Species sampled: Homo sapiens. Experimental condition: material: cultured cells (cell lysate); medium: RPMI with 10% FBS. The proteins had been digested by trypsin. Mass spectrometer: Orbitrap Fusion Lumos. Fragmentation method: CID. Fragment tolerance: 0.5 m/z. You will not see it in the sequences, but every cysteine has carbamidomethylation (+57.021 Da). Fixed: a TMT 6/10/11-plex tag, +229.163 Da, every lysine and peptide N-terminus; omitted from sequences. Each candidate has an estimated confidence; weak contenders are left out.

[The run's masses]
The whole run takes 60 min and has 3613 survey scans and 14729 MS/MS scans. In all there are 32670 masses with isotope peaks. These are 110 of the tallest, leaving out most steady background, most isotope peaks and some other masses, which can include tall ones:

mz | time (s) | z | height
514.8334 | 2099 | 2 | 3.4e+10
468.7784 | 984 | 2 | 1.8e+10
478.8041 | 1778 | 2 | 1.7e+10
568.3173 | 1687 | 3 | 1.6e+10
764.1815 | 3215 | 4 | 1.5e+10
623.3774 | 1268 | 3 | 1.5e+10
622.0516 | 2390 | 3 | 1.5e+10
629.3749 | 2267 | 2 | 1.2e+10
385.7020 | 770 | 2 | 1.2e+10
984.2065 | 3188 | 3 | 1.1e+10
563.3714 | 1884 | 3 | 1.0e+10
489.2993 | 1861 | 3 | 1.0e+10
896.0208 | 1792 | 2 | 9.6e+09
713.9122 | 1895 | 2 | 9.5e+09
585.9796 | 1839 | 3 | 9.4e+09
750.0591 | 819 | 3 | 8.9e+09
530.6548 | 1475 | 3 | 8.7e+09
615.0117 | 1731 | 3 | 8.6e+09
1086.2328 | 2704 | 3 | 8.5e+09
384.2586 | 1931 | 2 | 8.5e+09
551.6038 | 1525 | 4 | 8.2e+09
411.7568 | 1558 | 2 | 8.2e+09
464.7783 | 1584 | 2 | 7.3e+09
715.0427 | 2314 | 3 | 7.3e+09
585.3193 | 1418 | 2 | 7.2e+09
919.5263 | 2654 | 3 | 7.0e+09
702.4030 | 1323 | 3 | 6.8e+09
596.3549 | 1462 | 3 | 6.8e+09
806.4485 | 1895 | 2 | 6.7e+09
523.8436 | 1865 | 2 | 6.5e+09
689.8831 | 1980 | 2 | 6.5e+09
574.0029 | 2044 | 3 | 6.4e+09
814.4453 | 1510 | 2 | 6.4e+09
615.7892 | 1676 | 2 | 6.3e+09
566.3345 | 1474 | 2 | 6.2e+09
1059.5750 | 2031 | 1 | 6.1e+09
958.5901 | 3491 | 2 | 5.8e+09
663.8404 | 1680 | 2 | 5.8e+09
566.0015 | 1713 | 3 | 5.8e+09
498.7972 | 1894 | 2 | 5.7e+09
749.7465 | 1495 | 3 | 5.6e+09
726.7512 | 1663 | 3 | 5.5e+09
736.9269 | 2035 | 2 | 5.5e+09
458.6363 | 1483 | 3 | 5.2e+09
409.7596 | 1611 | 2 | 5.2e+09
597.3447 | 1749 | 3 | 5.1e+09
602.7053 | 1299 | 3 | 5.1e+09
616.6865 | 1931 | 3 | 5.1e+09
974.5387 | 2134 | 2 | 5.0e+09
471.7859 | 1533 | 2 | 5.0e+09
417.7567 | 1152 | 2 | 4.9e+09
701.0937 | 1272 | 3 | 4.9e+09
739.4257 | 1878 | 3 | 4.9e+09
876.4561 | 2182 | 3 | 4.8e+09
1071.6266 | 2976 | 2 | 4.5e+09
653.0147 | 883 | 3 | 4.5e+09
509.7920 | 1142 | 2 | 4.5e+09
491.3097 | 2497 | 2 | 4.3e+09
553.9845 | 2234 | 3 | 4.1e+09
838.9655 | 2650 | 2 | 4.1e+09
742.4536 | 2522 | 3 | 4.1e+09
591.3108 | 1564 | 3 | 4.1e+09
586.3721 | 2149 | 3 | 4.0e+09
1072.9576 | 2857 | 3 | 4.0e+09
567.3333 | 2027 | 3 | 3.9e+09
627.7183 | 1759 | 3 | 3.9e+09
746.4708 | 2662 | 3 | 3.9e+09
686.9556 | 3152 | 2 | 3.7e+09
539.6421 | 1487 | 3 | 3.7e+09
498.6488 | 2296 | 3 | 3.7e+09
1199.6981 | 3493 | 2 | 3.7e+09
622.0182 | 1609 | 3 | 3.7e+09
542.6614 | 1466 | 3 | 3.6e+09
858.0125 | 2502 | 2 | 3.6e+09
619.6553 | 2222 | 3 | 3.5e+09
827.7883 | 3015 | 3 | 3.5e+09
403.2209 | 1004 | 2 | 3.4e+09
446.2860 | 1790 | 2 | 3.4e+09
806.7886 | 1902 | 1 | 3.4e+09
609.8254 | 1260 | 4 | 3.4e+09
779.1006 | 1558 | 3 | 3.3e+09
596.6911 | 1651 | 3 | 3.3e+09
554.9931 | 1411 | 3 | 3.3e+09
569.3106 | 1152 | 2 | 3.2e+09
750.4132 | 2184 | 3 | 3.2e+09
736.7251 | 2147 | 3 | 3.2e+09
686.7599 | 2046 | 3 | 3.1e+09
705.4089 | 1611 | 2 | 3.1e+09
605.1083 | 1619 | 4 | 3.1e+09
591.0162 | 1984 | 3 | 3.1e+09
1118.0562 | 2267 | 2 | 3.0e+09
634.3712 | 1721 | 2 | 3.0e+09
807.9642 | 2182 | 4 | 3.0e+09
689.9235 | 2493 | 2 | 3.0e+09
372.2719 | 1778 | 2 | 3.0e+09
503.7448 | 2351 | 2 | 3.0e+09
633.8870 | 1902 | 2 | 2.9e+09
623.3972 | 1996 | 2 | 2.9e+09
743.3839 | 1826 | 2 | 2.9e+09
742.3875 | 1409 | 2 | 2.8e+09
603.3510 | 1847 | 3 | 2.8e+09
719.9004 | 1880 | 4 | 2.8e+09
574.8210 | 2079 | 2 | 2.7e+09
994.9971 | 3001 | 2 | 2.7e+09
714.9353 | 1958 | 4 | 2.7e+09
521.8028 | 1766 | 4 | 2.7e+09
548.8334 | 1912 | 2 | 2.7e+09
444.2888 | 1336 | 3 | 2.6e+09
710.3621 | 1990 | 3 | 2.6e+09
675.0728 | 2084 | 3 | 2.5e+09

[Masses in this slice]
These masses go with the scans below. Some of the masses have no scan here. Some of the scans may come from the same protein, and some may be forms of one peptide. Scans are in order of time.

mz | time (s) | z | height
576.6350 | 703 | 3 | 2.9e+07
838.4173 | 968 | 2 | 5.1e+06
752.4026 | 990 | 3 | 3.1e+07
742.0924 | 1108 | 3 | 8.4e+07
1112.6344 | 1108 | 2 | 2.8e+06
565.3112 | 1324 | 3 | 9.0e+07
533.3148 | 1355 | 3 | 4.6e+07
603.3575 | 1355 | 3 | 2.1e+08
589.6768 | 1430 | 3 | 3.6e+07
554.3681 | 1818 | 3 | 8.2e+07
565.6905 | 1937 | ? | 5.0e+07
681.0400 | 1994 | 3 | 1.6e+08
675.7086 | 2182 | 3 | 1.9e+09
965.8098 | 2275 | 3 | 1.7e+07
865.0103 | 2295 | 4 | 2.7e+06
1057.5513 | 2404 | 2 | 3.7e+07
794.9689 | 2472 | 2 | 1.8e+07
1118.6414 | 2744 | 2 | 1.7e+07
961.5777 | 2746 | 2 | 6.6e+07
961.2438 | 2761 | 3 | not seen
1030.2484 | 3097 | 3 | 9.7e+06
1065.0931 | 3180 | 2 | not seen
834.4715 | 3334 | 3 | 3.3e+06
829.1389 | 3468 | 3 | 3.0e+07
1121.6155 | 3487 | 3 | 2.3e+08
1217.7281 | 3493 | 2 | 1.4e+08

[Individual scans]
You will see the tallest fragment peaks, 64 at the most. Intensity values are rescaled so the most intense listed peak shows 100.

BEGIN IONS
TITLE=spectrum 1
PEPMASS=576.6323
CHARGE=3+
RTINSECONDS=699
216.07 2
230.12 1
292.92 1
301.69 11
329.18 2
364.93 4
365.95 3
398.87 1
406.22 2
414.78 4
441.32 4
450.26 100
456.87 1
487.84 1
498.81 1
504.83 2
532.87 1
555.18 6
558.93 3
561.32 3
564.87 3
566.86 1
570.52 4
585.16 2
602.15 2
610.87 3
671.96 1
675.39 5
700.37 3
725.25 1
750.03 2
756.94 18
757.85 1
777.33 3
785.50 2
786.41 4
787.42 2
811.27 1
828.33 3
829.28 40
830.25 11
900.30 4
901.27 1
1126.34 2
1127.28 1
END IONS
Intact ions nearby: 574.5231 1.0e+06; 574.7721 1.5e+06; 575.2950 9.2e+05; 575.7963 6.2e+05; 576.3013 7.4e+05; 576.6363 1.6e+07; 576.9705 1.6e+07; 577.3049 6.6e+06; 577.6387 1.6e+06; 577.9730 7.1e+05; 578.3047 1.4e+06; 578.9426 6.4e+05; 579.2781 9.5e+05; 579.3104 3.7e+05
Best candidate: VGPSSGDAPEPSSRR
Chance of being right: 90%
Protein: Leucine zipper protein 1 (LUZP1, Q86V48)
Peak assignments: {"301.69": "y5++", "414.78": "y7++", "450.26": "y8++", "585.16": "y5-NH3", "602.15": "y5", "700.37": "y14++", "777.33": "b14++", "828.33": "y7", "829.28": "b7", "830.25": "b7 isotope", "900.30": "b8", "901.27": "b8 isotope", "1126.34": "b10", "1127.28": "b10 isotope"}

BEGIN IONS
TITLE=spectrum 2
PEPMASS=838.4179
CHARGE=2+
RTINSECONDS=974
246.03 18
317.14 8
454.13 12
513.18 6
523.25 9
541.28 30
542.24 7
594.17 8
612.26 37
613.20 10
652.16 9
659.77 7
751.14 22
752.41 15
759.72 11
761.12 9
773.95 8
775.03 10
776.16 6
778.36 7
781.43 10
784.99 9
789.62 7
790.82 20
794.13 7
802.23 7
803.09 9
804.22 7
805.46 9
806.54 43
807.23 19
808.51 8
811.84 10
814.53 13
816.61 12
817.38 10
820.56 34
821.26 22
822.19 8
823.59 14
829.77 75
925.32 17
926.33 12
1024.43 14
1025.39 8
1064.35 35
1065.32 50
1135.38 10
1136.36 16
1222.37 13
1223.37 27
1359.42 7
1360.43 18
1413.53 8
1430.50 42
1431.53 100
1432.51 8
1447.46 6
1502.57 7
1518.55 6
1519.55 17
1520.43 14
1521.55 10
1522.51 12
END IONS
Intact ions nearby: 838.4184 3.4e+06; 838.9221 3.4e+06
Best candidate: SHSAPSEVGFSDAR
Chance of being right: 99%
Protein: Leucine zipper protein 1 (LUZP1, Q86V48)
Peak assignments: {"246.03": "y2", "317.14": "b1", "454.13": "b2", "513.18": "a3", "523.25": "b3-H2O", "541.28": "b3", "542.24": "b3 isotope", "594.17": "b4-H2O", "612.26": "b4", "613.20": "b4 isotope", "652.16": "y6", "751.14": "y7", "778.36": "b6-H2O", "829.77": "precursor-H2O++", "925.32": "b7", "926.33": "b7 isotope", "1024.43": "b8", "1025.39": "b8 isotope", "1064.35": "y10", "1135.38": "y11", "1222.37": "y12", "1359.42": "y13", "1413.53": "b12-NH3", "1430.50": "b12"}

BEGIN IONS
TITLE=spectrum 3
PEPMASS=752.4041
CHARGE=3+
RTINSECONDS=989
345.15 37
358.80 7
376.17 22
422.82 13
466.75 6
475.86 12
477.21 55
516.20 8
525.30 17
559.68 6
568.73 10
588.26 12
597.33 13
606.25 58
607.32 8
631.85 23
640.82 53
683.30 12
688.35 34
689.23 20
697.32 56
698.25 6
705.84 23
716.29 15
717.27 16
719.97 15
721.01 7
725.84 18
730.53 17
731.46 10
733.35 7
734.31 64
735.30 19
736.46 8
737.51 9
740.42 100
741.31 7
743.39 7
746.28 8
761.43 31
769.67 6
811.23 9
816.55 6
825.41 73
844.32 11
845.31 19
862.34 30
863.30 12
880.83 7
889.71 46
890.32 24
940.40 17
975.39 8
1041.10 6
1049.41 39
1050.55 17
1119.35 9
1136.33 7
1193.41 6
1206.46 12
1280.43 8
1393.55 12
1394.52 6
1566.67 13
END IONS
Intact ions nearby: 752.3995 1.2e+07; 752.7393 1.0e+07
Best candidate: RSTDSSSVSGSLQQETK
Chance of being right: 99%
Protein: Caspase activity and apoptosis inhibitor 1 (CAAP1, Q9H8G2)
Peak assignments: {"345.15": "b4++", "376.17": "y1", "475.86": "b7++", "477.21": "y2", "516.20": "b8-H2O++", "525.30": "b8++", "559.68": "b9-H2O++", "568.73": "b9++", "588.26": "y3-H2O or b10-H2O++", "597.33": "b10++", "606.25": "y3", "607.32": "y3 isotope", "631.85": "b11-H2O++", "640.82": "b11++", "697.32": "b12++ or y11++", "716.29": "y4-H2O", "717.27": "y4-NH3", "734.31": "y4", "735.30": "y4 isotope", "740.42": "y12++", "746.28": "precursor-H2O+++", "761.43": "b13++", "816.55": "b14-H2O++", "825.41": "b14++", "844.32": "y5-H2O", "845.31": "b6-H2O or y5-NH3", "862.34": "y5", "880.83": "b15-H2O++", "889.71": "b15++", "940.40": "b16++", "975.39": "y6", "1049.41": "b8", "1050.55": "b8 isotope", "1136.33": "b9", "1193.41": "b10", "1206.46": "y9", "1280.43": "b11", "1393.55": "b12", "1394.52": "b12 isotope", "1566.67": "y13"}

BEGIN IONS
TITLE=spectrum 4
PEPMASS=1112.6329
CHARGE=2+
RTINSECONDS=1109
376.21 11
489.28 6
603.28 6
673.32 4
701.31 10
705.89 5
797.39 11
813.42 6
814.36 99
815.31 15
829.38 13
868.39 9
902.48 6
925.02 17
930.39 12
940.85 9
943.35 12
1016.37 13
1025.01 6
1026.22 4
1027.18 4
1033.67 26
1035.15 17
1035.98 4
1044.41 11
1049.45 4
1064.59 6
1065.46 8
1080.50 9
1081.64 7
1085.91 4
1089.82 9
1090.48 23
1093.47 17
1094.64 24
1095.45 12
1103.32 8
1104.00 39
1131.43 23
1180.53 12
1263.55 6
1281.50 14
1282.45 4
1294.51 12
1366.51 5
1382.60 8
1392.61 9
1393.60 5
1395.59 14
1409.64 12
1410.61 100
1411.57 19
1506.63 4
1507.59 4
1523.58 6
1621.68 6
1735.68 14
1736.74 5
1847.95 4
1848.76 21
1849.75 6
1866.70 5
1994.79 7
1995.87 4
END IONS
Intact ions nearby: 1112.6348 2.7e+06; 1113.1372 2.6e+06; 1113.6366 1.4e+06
Best candidate: NKQTYSTEPNNLK
Chance of being right: 99%
Protein: Large ribosomal subunit protein eL28 (RPL28, P46779)
Peak assignments: {"376.21": "y1", "489.28": "y2", "603.28": "y3", "673.32": "a2", "701.31": "b2", "705.89": "b8++", "797.39": "y5-NH3", "814.36": "y5", "815.31": "y5 isotope", "829.38": "b3", "868.39": "b11++", "902.48": "a4", "925.02": "b12++", "930.39": "b4", "940.85": "y12++", "943.35": "y6", "1044.41": "y7", "1065.46": "a5", "1093.47": "b5", "1131.43": "y8", "1180.53": "b6", "1263.55": "b7-H2O", "1281.50": "b7", "1282.45": "b7 isotope", "1294.51": "y9", "1382.60": "a8", "1392.61": "b8-H2O", "1395.59": "y10", "1410.61": "b8", "1411.57": "b8 isotope", "1506.63": "y11-NH3", "1523.58": "y11", "1621.68": "b10", "1735.68": "b11", "1736.74": "b11 isotope", "1848.76": "b12", "1849.75": "b12 isotope"}

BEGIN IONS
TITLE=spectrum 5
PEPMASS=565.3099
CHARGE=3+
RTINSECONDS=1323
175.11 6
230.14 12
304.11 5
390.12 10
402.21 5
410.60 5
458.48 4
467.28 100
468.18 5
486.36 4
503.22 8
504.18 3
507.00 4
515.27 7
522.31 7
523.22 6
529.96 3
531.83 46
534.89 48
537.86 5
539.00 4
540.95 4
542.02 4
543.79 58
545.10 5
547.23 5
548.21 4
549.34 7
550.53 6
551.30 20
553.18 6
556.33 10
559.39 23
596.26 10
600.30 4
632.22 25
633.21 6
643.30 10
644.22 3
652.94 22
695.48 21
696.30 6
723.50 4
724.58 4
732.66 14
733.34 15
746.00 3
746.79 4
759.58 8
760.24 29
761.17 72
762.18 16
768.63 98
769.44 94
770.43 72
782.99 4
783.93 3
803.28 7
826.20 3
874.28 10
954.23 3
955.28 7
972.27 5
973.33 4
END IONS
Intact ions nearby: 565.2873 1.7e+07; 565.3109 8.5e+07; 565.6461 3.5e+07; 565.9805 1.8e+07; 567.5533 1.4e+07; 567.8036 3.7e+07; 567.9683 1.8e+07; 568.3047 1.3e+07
Best candidate: CIEELCQKR
Chance of being right: 99%
Protein: Microtubule nucleation factor SSNA1 (SSNA1, O43805)
Peak assignments: {"175.11": "y1", "390.12": "b1", "410.60": "y4++", "467.28": "y5++", "503.22": "b2", "504.18": "b2 isotope", "515.27": "y2-NH3", "531.83": "y6++", "559.39": "precursor-H2O+++", "596.26": "y7++", "632.22": "b3", "633.21": "b3 isotope", "643.30": "y3-NH3", "644.22": "y3-NH3 isotope", "652.94": "y8++", "760.24": "b8++", "761.17": "b4", "762.18": "b4 isotope", "874.28": "b5"}

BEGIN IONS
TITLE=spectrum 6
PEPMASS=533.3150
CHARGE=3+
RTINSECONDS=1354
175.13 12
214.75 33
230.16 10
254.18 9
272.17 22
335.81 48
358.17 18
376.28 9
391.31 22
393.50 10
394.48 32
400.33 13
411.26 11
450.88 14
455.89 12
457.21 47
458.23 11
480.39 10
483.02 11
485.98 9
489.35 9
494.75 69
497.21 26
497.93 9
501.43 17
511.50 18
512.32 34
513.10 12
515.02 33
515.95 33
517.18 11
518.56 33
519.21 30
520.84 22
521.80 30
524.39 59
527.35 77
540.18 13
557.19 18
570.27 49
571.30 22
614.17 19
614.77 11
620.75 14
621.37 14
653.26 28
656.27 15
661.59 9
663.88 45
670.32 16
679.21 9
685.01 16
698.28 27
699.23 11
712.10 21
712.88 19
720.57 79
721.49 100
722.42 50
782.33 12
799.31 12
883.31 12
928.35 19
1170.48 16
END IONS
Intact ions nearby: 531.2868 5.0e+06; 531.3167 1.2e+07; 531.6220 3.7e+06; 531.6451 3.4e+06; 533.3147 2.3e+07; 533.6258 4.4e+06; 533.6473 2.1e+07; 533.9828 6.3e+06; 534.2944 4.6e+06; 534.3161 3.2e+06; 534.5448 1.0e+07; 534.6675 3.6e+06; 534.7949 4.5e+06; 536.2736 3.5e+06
Best candidate: QVLQTELERPR
Chance of being right: 99%
Protein: Microtubule cross-linking factor 2 (MTCL2, O94964)
Peak assignments: {"175.13": "y1", "214.75": "y3++", "254.18": "y2-H2O", "272.17": "y2", "335.81": "y5++", "358.17": "b1", "391.31": "b5-H2O++ or y6-H2O++", "400.33": "y6++ or b5++", "411.26": "y3-NH3", "450.88": "y7++", "455.89": "b6-H2O++", "457.21": "b2", "458.23": "b2 isotope", "512.32": "b7-H2O++", "515.02": "y8++", "527.35": "precursor-H2O+++", "540.18": "y4-NH3", "557.19": "y4", "570.27": "b3", "620.75": "y10++", "663.88": "b9++", "670.32": "y5", "698.28": "b4", "699.23": "b4 isotope", "799.31": "y6 or b5", "928.35": "b6", "1170.48": "b8"}

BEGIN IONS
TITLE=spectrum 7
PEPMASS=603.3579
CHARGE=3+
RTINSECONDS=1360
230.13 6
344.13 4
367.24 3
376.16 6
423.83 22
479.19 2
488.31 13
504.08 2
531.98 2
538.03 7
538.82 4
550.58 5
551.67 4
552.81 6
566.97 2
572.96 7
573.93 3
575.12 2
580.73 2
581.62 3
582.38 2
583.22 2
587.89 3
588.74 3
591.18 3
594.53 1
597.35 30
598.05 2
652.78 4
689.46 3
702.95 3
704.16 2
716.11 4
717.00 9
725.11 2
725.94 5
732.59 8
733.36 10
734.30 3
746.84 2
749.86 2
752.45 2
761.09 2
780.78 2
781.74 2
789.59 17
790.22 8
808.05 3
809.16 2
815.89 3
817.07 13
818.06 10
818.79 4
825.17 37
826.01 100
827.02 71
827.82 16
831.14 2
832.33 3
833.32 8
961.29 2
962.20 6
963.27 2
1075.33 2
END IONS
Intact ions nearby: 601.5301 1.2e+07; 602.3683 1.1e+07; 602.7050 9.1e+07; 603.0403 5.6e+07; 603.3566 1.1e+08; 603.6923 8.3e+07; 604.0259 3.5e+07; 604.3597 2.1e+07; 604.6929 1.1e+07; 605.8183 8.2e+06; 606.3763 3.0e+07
Best candidate: NCSIEEIKK
Chance of being right: 99%
Protein: Caspase activity and apoptosis inhibitor 1 (CAAP1, Q9H8G2)
Peak assignments: {"344.13": "b1", "367.24": "y2++", "376.16": "y1", "423.83": "y3++", "488.31": "y4++", "552.81": "y5++", "591.18": "b3", "597.35": "precursor-H2O+++", "652.78": "y7++", "717.00": "b8++", "732.59": "y8++", "733.36": "y2", "734.30": "y2 isotope", "833.32": "b5", "962.20": "b6", "963.27": "b6 isotope"}

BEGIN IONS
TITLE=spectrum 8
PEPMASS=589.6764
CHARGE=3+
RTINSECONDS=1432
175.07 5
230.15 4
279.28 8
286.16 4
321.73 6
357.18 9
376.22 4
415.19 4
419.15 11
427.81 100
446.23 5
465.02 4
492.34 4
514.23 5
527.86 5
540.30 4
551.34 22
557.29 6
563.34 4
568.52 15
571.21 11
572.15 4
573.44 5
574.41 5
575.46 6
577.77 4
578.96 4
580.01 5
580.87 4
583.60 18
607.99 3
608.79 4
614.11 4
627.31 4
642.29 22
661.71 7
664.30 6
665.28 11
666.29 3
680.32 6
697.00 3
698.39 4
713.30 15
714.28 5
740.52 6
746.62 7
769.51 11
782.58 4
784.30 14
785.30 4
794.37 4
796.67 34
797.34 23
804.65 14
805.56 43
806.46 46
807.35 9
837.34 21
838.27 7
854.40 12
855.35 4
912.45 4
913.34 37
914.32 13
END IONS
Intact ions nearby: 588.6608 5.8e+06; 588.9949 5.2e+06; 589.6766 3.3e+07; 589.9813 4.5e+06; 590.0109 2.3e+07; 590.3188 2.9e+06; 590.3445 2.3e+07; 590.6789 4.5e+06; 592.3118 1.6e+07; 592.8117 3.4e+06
Best candidate: GQVGAAAEPAELIRR
Chance of being right: 99%
Protein: Tetratricopeptide repeat protein 9A (TTC9, Q92623)
Peak assignments: {"175.07": "y1", "279.28": "y4++", "357.18": "b6++", "415.19": "b2", "427.81": "y7++", "492.34": "y8++", "514.23": "b3", "527.86": "y9++", "540.30": "y4-NH3", "557.29": "y4", "563.34": "y10++", "571.21": "b4", "572.15": "b4 isotope", "583.60": "precursor-H2O+++", "627.31": "y12++", "642.29": "b5", "713.30": "b6", "714.28": "b6 isotope", "784.30": "b7", "785.30": "b7 isotope", "796.67": "b14++", "854.40": "y7", "855.35": "y7 isotope", "913.34": "b8", "914.32": "b8 isotope"}

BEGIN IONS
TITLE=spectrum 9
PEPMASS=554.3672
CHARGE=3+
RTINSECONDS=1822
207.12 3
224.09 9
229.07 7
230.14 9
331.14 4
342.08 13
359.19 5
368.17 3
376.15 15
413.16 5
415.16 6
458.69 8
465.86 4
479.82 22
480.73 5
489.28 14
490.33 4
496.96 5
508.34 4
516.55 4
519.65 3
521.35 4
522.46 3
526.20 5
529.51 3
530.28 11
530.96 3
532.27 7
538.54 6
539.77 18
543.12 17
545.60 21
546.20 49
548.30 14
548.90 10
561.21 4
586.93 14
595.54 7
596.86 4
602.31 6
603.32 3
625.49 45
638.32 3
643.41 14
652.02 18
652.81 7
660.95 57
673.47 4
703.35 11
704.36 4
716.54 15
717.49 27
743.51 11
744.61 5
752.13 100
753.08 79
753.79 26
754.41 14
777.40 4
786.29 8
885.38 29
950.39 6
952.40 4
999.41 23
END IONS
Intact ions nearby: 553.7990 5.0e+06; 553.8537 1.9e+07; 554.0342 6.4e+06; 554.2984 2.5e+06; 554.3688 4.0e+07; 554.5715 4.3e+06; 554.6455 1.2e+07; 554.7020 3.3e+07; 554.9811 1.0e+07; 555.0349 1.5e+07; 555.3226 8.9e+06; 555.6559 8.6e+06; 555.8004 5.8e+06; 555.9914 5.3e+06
Best candidate: ELKETLLK
Chance of being right: 90%
Protein: Actin filament-associated protein 1-like 2 (AFAP1L2, Q8N4X5)
Peak assignments: {"331.14": "a1", "376.15": "y1", "479.82": "b4++", "489.28": "y2", "490.33": "y2 isotope", "530.28": "b5++", "548.30": "precursor-H2O+++", "586.93": "b6++", "595.54": "y6++", "602.31": "y3", "603.32": "y3 isotope", "652.02": "y7++", "703.35": "y4", "704.36": "y4 isotope"}

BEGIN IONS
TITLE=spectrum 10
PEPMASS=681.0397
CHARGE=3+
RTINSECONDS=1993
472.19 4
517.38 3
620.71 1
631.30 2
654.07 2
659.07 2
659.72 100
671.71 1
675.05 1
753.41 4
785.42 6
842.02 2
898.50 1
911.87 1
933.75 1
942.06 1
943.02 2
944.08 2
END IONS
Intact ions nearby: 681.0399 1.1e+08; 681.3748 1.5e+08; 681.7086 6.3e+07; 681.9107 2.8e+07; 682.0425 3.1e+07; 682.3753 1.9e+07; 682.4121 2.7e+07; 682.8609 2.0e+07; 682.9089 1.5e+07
Best candidate: GKFLEM(ox)CNDLLAR
Chance of being right: 90%
Protein: Heat shock 70 kDa protein 4 (HSPA4, P34932)
Peak assignments: {"472.19": "y4", "517.38": "b5++", "785.42": "b9++"}

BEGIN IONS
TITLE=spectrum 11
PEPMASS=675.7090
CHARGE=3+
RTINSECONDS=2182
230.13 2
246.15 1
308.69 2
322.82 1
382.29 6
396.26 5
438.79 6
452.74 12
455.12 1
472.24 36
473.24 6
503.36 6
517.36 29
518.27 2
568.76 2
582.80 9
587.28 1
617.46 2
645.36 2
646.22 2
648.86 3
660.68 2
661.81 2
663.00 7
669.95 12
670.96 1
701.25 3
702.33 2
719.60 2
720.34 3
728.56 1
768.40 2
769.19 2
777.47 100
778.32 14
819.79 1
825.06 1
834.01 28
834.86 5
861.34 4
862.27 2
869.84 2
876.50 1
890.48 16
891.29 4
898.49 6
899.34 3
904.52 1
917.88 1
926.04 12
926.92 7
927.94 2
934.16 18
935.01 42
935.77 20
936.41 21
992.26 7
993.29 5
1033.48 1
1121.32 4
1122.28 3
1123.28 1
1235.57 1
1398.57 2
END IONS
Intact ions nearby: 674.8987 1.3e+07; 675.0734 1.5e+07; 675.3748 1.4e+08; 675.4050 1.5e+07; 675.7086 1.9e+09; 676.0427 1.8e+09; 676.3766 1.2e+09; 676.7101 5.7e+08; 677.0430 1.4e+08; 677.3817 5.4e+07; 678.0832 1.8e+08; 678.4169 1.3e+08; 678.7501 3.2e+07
Compared with scan 10, this peptide measures about 15.99 Da lighter. Shared peaks include that scan's b5++ and y4. Moved by the same mass, divided by the ion's charge: that scan's b9++ to 777.47.
Best candidate: GKFLEMCNDLLAR
Chance of being right: 99%
Protein: Heat shock 70 kDa protein 4 (HSPA4, P34932)
Peak assignments: {"396.26": "b3++", "452.74": "b4++", "472.24": "y4", "473.24": "y4 isotope", "517.36": "b5++", "582.80": "b6++", "663.00": "b7++", "669.95": "precursor-H2O+++", "701.25": "y6", "702.33": "y6 isotope", "768.40": "b9-H2O++", "777.47": "b9++", "834.01": "b10++", "861.34": "y7", "862.27": "y7 isotope", "890.48": "b11++", "926.04": "b12++", "1121.32": "y9", "1122.28": "y9 isotope"}

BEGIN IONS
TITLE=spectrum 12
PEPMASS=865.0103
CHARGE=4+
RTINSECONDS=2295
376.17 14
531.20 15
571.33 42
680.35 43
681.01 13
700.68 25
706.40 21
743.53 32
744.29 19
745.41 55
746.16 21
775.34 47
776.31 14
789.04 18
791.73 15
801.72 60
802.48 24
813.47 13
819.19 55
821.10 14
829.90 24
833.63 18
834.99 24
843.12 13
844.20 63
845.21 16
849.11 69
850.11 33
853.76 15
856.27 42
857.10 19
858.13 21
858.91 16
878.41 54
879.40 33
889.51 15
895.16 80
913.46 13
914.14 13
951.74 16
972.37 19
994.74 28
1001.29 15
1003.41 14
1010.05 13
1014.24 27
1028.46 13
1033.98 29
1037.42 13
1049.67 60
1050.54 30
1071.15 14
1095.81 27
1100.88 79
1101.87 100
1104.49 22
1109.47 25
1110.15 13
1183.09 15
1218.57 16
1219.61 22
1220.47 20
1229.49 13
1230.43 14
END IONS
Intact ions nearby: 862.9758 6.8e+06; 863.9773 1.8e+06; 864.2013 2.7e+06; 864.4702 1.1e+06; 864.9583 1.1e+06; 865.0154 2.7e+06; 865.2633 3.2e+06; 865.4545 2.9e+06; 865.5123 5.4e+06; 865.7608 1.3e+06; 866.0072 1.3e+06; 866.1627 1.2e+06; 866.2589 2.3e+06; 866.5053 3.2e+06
Best candidate: EAVMDINKPGPLFKPENGLLETK
Chance of being right: 45%
Protein: Vitamin K-dependent protein S (PROS1, P07225), if the peptide is right
Peak assignments: {"376.17": "y1", "680.35": "b8++", "743.53": "b14+++", "775.34": "b5", "776.31": "b5 isotope", "819.19": "b16+++ or y16+++", "889.51": "y6", "895.16": "y18+++", "1001.29": "y14++", "1003.41": "y7", "1049.67": "y15++"}

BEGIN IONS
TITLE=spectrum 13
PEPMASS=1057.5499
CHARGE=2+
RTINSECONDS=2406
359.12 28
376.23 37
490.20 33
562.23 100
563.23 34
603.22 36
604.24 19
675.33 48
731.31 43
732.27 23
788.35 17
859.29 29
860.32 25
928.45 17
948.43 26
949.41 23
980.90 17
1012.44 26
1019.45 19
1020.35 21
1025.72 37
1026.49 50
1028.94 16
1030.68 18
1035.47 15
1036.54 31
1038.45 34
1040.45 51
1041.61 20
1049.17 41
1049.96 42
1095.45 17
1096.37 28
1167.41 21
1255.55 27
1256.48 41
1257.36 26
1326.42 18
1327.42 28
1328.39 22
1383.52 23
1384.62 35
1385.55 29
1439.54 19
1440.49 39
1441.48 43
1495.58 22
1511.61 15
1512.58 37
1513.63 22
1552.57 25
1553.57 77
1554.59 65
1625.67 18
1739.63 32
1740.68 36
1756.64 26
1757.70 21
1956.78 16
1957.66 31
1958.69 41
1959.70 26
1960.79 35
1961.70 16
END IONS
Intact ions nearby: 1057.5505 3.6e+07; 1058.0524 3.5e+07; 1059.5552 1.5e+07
Best candidate: EMLQQCFCIIGEK
Chance of being right: 99%
Protein: Caspase activity and apoptosis inhibitor 1 (CAAP1, Q9H8G2)
Peak assignments: {"359.12": "b1", "376.23": "y1", "490.20": "b2", "562.23": "y3", "563.23": "y3 isotope", "603.22": "b3", "604.24": "b3 isotope", "675.33": "y4", "731.31": "b4", "732.27": "b4 isotope", "788.35": "y5", "859.29": "b5", "948.43": "y6", "1019.45": "b6", "1095.45": "y7", "1255.55": "y8", "1326.42": "b8", "1383.52": "y9", "1439.54": "b9", "1511.61": "y10", "1552.57": "b10"}

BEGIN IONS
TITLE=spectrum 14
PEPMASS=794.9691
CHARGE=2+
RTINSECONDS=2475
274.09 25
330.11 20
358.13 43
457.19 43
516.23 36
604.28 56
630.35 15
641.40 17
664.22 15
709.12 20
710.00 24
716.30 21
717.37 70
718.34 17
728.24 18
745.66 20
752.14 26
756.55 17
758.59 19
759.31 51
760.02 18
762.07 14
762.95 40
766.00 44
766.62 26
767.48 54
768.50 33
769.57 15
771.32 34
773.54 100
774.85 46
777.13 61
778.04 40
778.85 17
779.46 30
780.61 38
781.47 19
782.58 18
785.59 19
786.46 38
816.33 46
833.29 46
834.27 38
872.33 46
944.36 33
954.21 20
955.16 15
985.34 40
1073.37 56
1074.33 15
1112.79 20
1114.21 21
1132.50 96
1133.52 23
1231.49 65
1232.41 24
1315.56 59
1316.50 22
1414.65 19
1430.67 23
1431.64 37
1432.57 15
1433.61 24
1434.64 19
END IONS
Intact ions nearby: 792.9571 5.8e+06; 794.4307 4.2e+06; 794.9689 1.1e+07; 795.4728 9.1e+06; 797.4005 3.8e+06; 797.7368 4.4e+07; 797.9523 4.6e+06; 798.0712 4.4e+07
Best candidate: QVFIVQELEVR
Chance of being right: 99%
Protein: Autophagy-related protein 2 homolog A (ATG2A, Q2TAZ0)
Peak assignments: {"274.09": "y2", "330.11": "a1", "358.13": "b1", "457.19": "b2", "516.23": "y4", "604.28": "b3", "717.37": "b4", "718.34": "b4 isotope", "816.33": "b5", "872.33": "y7", "944.36": "b6", "985.34": "y8", "1073.37": "b7", "1074.33": "b7 isotope", "1132.50": "y9", "1133.52": "y9 isotope", "1231.49": "y10", "1232.41": "y10 isotope", "1315.56": "b9", "1316.50": "b9 isotope", "1414.65": "b10"}

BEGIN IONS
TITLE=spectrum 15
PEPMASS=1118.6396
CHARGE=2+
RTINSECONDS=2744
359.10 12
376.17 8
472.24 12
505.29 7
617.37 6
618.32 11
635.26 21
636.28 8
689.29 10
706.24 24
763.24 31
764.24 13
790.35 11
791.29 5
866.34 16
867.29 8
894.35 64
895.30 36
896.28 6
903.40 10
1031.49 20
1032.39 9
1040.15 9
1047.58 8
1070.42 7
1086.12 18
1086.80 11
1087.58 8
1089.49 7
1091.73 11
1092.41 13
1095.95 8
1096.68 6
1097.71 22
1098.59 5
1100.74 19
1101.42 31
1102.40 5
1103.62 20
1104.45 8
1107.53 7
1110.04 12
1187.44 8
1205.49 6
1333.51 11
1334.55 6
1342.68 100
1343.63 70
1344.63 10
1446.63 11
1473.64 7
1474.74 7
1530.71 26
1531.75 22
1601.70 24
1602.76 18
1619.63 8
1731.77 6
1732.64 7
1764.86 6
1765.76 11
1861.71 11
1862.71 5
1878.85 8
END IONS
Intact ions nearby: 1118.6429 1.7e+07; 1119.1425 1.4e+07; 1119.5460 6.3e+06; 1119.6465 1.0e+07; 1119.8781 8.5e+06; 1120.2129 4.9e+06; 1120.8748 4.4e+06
Best candidate: ELYAGMPTIQITALEK
Chance of being right: 99%
Protein: HEAT repeat-containing protein 1 (HEATR1, Q9H583)
Peak assignments: {"359.10": "b1", "376.17": "y1", "472.24": "b2", "505.29": "y2", "617.37": "b3-H2O", "618.32": "y3", "635.26": "b3", "636.28": "b3 isotope", "689.29": "y4", "706.24": "b4", "763.24": "b5", "764.24": "b5 isotope", "790.35": "y5", "791.29": "y5 isotope", "866.34": "a6", "894.35": "b6", "895.30": "b6 isotope", "903.40": "y6", "1031.49": "y7", "1032.39": "y7 isotope", "1092.41": "b8", "1187.44": "b9-H2O", "1205.49": "b9", "1333.51": "b10", "1334.55": "b10 isotope", "1342.68": "y10", "1343.63": "y10 isotope", "1446.63": "b11", "1473.64": "y11", "1474.74": "y11 isotope", "1530.71": "y12", "1531.75": "y12 isotope", "1601.70": "y13 or b13-NH3", "1731.77": "b14", "1732.64": "b14 isotope", "1764.86": "y14"}

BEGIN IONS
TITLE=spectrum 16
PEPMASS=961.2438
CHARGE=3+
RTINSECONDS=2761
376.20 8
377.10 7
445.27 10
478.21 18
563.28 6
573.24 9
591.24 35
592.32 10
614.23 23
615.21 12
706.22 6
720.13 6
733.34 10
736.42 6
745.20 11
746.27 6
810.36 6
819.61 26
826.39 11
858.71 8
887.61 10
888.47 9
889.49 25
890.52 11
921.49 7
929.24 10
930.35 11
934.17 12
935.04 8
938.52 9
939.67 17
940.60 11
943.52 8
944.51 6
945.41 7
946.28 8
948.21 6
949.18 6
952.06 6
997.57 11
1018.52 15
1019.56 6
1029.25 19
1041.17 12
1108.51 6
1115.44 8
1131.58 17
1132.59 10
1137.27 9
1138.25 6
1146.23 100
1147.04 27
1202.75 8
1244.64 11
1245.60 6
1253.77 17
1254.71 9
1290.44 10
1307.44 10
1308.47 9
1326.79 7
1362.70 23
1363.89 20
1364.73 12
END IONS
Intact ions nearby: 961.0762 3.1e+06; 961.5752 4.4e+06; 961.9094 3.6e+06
Best candidate: FTIPLSGYGGTSNLILEGVKK
Chance of being right: 99%
Protein: Centrosomal protein of 192 kDa (CEP192, Q8TEP8)
Peak assignments: {"376.20": "y1", "478.21": "b2", "563.28": "a3", "573.24": "b3-H2O or y12+++", "591.24": "b3", "592.32": "b3 isotope", "706.22": "b12++", "733.34": "y2", "736.42": "y9++", "810.36": "b14-H2O++", "819.61": "b14++", "887.61": "y13++", "889.49": "y4", "890.52": "y4 isotope", "945.41": "b7", "997.57": "y15++", "1018.52": "y5", "1019.56": "y5 isotope", "1041.17": "y16++", "1108.51": "b8", "1131.58": "y6", "1132.59": "y6 isotope", "1146.23": "y18++", "1202.75": "y19++", "1244.64": "y7 or b20-H2O++", "1253.77": "b20++"}

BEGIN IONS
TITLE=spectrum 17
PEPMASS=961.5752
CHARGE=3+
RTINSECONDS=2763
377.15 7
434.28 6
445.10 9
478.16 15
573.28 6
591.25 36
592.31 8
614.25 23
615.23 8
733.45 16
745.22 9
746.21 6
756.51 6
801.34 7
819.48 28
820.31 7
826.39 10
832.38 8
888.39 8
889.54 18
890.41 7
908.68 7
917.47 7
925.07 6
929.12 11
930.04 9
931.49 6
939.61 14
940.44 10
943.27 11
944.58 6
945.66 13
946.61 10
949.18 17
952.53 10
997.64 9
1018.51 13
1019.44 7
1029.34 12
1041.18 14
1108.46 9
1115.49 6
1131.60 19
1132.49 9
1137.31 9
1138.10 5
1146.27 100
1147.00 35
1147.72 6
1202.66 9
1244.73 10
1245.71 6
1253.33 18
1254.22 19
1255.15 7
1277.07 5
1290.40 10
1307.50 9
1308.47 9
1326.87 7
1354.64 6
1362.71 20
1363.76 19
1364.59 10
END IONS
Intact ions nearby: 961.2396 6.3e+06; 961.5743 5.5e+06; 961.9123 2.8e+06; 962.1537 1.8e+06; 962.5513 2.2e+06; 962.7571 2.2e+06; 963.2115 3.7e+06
Best candidate: FTIPLSGYGGTSNLILEGVKK at M+1
Chance of being right: 99%
Protein: Centrosomal protein of 192 kDa (CEP192, Q8TEP8)
Peak assignments: {"377.15": "b1", "478.16": "b2", "573.28": "b3-H2O", "591.25": "b3", "592.31": "b3 isotope", "733.45": "y2", "801.34": "b5", "819.48": "b14++", "832.38": "y3", "888.39": "b6", "889.54": "y4", "890.41": "y4 isotope", "917.47": "a7", "997.64": "y15++", "1018.51": "y5", "1019.44": "y5 isotope", "1041.18": "y16++", "1108.46": "b8", "1131.60": "y6", "1132.49": "y6 isotope", "1137.31": "y18-H2O++", "1146.27": "y18++", "1202.66": "y19++", "1244.73": "y7", "1245.71": "y7 isotope", "1253.33": "y20++", "1254.22": "b20++"}

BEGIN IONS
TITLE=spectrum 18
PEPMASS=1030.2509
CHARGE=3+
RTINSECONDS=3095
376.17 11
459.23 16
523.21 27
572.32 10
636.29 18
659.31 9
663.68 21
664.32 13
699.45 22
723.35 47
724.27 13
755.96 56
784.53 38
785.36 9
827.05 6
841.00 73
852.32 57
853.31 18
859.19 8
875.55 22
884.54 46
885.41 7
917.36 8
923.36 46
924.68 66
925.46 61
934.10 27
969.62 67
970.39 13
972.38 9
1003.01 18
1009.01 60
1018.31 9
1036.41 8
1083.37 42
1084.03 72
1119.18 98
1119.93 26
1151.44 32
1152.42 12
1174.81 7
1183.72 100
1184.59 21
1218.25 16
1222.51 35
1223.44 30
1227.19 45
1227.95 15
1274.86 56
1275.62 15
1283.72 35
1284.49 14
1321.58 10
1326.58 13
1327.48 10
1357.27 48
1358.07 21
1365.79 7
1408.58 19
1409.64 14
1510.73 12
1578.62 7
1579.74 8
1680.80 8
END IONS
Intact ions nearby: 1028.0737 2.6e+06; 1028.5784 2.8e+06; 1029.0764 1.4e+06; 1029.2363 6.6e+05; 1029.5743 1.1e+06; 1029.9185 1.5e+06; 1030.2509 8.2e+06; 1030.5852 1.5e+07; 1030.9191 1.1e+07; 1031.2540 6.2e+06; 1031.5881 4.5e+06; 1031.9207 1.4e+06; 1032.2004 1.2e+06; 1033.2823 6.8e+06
Best candidate: LKGYTSW(diox)AIGLSVADLAESIM(ox)K
Chance of being right: 80%
Protein: L-lactate dehydrogenase A chain (LDHA, P00338), if the peptide is right
Peak assignments: {"376.17": "y1", "523.21": "y2", "636.29": "y3", "663.68": "b7++", "699.45": "b8++", "723.35": "y4", "724.27": "y4 isotope", "755.96": "b9++", "784.53": "b10++", "841.00": "b11++", "852.32": "y5", "853.31": "y5 isotope", "875.55": "b12-H2O++", "884.54": "b12++", "923.36": "y6", "934.10": "b13++", "969.62": "b14++", "1036.41": "y7", "1084.03": "b16++", "1119.18": "b17++", "1151.44": "y8", "1152.42": "y8 isotope", "1174.81": "b18-H2O++", "1183.72": "b18++", "1218.25": "b19-H2O++", "1222.51": "y9", "1223.44": "y9 isotope", "1227.19": "b19++", "1283.72": "b20++", "1321.58": "y10", "1326.58": "b7", "1327.48": "b7 isotope", "1357.27": "b21++", "1408.58": "y11", "1409.64": "y11 isotope", "1510.73": "b9", "1578.62": "y13", "1579.74": "y13 isotope", "1680.80": "b11"}

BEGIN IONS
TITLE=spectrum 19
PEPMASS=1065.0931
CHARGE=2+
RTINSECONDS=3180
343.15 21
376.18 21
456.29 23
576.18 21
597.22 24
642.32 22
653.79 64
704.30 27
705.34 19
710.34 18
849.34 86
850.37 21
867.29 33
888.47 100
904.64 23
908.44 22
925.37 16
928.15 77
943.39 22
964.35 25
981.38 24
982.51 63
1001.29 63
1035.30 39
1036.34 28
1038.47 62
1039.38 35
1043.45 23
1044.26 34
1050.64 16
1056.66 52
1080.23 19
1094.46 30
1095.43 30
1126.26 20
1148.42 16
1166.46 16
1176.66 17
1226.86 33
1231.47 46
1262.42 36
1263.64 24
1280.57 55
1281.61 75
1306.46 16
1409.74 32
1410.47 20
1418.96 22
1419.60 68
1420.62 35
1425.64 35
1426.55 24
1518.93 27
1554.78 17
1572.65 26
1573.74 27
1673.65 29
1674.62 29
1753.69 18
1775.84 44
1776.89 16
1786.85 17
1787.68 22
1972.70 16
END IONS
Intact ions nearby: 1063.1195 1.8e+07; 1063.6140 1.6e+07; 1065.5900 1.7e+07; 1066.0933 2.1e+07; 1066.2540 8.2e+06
Best candidate: LLTFYNLADCIAEK
Chance of being right: 99%
Protein: HEAT repeat-containing protein 1 (HEATR1, Q9H583)
Peak assignments: {"343.15": "b1", "376.18": "y1", "456.29": "b2", "576.18": "y3", "704.30": "b4", "849.34": "y5", "850.37": "y5 isotope", "867.29": "b5", "964.35": "y6 or b6-NH3", "981.38": "b6", "1035.30": "y7", "1036.34": "y7 isotope", "1094.46": "b7", "1148.42": "y8", "1262.42": "y9", "1280.57": "b9", "1425.64": "y10", "1426.55": "y10 isotope", "1572.65": "y11", "1573.74": "y11 isotope", "1673.65": "y12", "1674.62": "y12 isotope", "1753.69": "b13", "1786.85": "y13", "1787.68": "y13 isotope"}

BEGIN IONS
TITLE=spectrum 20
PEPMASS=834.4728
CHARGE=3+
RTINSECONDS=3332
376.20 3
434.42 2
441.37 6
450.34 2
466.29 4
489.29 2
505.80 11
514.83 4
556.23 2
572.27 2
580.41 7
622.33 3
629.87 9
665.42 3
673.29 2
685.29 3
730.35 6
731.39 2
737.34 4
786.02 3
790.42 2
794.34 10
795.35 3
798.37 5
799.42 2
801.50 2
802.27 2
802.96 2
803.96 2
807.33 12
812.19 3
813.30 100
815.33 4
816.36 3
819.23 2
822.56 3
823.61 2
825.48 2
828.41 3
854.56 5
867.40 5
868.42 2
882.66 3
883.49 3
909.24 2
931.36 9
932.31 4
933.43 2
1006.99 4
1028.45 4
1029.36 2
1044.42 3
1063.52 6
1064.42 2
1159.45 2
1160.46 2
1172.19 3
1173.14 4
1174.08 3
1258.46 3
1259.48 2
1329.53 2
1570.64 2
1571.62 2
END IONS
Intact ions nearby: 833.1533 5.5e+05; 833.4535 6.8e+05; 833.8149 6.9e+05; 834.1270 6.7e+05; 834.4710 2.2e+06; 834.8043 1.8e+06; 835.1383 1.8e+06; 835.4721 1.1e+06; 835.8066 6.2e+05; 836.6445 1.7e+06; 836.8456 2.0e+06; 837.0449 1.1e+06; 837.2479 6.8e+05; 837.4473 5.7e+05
Best candidate: AALAEITEMVAQLHGTM(ox)IK
Chance of being right: 99%
Protein: FERM, ARHGEF and pleckstrin domain-containing protein 1 (FARP1, Q9Y4F1)
Peak assignments: {"376.20": "y1", "466.29": "y6++", "489.29": "y2", "505.80": "b8-H2O++", "556.23": "b4", "580.41": "b9++", "622.33": "y9++", "629.87": "b10++", "665.42": "b11++", "685.29": "b5", "786.02": "b13++", "794.34": "y5", "795.35": "y5 isotope", "798.37": "b6", "799.42": "b6 isotope", "854.56": "b14++", "931.36": "y6", "932.31": "y6 isotope", "1006.99": "b17++", "1028.45": "b8", "1029.36": "b8 isotope", "1044.42": "y7", "1063.52": "b18++", "1159.45": "b9", "1160.46": "b9 isotope", "1258.46": "b10", "1259.48": "b10 isotope", "1329.53": "b11"}

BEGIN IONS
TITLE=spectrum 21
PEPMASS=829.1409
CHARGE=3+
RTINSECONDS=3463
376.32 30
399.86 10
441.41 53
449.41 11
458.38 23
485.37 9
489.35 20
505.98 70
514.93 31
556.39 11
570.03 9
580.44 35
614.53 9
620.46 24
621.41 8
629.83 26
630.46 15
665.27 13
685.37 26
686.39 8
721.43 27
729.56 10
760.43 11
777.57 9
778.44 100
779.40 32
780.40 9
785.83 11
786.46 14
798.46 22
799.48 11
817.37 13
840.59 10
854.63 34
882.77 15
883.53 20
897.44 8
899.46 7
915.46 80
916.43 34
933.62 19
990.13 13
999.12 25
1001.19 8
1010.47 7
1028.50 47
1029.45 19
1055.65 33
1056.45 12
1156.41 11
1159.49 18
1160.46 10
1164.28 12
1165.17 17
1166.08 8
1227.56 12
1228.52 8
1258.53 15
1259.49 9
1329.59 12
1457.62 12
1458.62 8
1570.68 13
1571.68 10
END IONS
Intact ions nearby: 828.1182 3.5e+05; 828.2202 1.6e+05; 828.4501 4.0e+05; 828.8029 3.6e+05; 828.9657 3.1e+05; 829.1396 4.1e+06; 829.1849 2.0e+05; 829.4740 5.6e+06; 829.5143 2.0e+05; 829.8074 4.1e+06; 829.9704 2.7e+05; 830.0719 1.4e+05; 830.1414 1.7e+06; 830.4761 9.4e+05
Against scan 20, this peptide measures about 16.00 Da lighter. The peaks in common include that scan's b10, b10++, b11, b11++, b13++, b14++, y1 and y2. Shifted by that mass, divided by the ion's charge: scan 20's b17++ to 999.12, b18++ to 1055.65, y5 to 778.44, y6 to 915.46, y6++ to 458.38.
Best candidate: AALAEITEMVAQLHGTMIK
Chance of being right: 99%
Protein: FERM, ARHGEF and pleckstrin domain-containing protein 1 (FARP1, Q9Y4F1)
Peak assignments: {"376.32": "y1", "399.86": "b6++", "458.38": "y6++", "485.37": "b3", "489.35": "y2", "514.93": "y7++ or b8++", "556.39": "b4", "580.44": "b9++", "614.53": "y9++", "620.46": "y3", "621.41": "y3 isotope", "629.83": "b10++", "665.27": "b11++", "685.37": "b5", "686.39": "b5 isotope", "721.43": "y4", "729.56": "y11++ or b12++", "760.43": "y5-H2O", "778.44": "y5", "779.40": "y5 isotope", "785.83": "b13++", "798.46": "b6", "799.48": "b6 isotope", "854.63": "b14++", "897.44": "y6-H2O", "899.46": "b7", "915.46": "y6", "916.43": "y6 isotope", "933.62": "b16++", "990.13": "b17-H2O++", "999.12": "b17++", "1001.19": "y16++", "1028.50": "y7 or b8", "1055.65": "b18++", "1159.49": "b9", "1160.46": "b9 isotope", "1227.56": "y9", "1228.52": "y9 isotope", "1258.53": "b10", "1259.49": "b10 isotope", "1329.59": "b11", "1457.62": "b12 or y11"}

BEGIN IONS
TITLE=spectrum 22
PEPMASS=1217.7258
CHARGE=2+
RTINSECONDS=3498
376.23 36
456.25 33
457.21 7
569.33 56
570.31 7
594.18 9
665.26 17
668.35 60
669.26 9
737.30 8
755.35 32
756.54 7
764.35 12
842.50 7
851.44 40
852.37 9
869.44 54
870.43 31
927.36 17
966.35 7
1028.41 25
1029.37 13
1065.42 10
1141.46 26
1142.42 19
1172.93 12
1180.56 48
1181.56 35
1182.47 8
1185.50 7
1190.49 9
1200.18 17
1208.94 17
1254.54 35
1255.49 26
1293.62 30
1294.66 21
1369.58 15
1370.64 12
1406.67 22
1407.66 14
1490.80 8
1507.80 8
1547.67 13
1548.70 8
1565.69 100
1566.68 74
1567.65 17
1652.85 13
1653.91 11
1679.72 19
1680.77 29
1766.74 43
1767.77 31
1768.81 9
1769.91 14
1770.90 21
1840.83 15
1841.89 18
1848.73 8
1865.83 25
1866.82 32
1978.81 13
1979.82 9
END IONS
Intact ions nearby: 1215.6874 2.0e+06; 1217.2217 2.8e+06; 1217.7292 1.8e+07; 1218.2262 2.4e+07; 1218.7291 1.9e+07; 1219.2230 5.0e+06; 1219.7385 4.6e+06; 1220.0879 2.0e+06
Best candidate: LLIVSNPVDILTYVAW(diox)K
Chance of being right: 90%
Protein: L-lactate dehydrogenase A chain (LDHA, P00338) (or a close relative)
Peak assignments: {"376.23": "y1", "456.25": "b2", "457.21": "b2 isotope", "569.33": "b3", "570.31": "b3 isotope", "594.18": "y2", "665.26": "y3", "668.35": "b4", "669.26": "b4 isotope", "737.30": "b5-H2O", "755.35": "b5", "756.54": "b5 isotope", "764.35": "y4", "851.44": "b6-H2O", "869.44": "b6", "870.43": "b6 isotope", "927.36": "y5", "966.35": "b7", "1028.41": "y6", "1029.37": "y6 isotope", "1065.42": "b8", "1141.46": "y7", "1142.42": "y7 isotope", "1180.56": "b9", "1181.56": "b9 isotope", "1254.54": "y8", "1255.49": "y8 isotope", "1293.62": "b10", "1294.66": "b10 isotope", "1369.58": "y9", "1370.64": "y9 isotope", "1406.67": "b11", "1407.66": "b11 isotope", "1490.80": "b12-NH3", "1507.80": "b12", "1547.67": "y11-H2O", "1565.69": "y11", "1566.68": "y11 isotope", "1652.85": "b13-H2O", "1653.91": "b13-H2O isotope", "1679.72": "y12", "1766.74": "y13", "1767.77": "y13 isotope", "1769.91": "b14", "1840.83": "b15", "1841.89": "b15 isotope", "1848.73": "y14-NH3", "1865.83": "y14", "1866.82": "y14 isotope", "1978.81": "y15", "1979.82": "y15 isotope"}

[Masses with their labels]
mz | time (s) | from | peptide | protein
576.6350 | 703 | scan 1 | VGPSSGDAPEPSSRR | LUZP1
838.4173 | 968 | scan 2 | SHSAPSEVGFSDAR | LUZP1
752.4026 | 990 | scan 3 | RSTDSSSVSGSLQQETK | CAAP1
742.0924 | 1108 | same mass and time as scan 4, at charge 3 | NKQTYSTEPNNLK | RPL28
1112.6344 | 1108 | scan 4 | NKQTYSTEPNNLK | RPL28
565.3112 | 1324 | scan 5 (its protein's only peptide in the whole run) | CIEELCQKR | SSNA1 (rests on one peptide)
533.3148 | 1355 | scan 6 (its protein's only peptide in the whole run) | QVLQTELERPR | MTCL2 (rests on one peptide)
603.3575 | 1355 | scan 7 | NCSIEEIKK | CAAP1
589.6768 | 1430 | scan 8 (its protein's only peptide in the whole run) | GQVGAAAEPAELIRR | TTC9 (rests on one peptide)
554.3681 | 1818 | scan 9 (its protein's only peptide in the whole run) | ELKETLLK | AFAP1L2 (rests on one peptide)
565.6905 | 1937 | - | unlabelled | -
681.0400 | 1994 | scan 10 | GKFLEM(ox)CNDLLAR | HSPA4
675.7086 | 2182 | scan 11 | GKFLEMCNDLLAR | HSPA4
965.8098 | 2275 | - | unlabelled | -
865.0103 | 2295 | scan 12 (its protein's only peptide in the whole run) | EAVMDINKPGPLFKPENGLLETK (only a guess) | PROS1, if the peptide is right (rests on one peptide)
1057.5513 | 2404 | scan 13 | EMLQQCFCIIGEK | CAAP1
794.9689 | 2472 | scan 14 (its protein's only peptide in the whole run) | QVFIVQELEVR | ATG2A (rests on one peptide)
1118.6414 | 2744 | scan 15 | ELYAGMPTIQITALEK | HEATR1
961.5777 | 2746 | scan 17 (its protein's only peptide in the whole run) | FTIPLSGYGGTSNLILEGVKK at M+1 | CEP192 (rests on one peptide)
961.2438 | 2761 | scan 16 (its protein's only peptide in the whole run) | FTIPLSGYGGTSNLILEGVKK | CEP192 (rests on one peptide)
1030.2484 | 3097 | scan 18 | LKGYTSW(diox)AIGLSVADLAESIM(ox)K (uncertain) | LDHA, if the peptide is right
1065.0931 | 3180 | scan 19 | LLTFYNLADCIAEK | HEATR1
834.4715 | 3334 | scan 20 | AALAEITEMVAQLHGTM(ox)IK | FARP1
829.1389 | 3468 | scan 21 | AALAEITEMVAQLHGTMIK | FARP1
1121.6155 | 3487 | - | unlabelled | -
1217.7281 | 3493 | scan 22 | LLIVSNPVDILTYVAW(diox)K | LDHA (or a close relative)

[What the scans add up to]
- Scans 1 and 2: 2 peptides of Leucine zipper protein 1 (LUZP1, Q86V48). These scans cover residues 903-916 and 978-992 of its 1076 residues.
- Scans 3, 7 and 13: 3 peptides of Caspase activity and apoptosis inhibitor 1 (CAAP1, Q9H8G2). These scans cover residues 88-104, 145-157 and 169-177 of its 361 residues.
- Scans 15 and 19: 2 peptides of HEAT repeat-containing protein 1 (HEATR1, Q9H583). These scans cover residues 1094-1109 and 1933-1946 of its 2144 residues.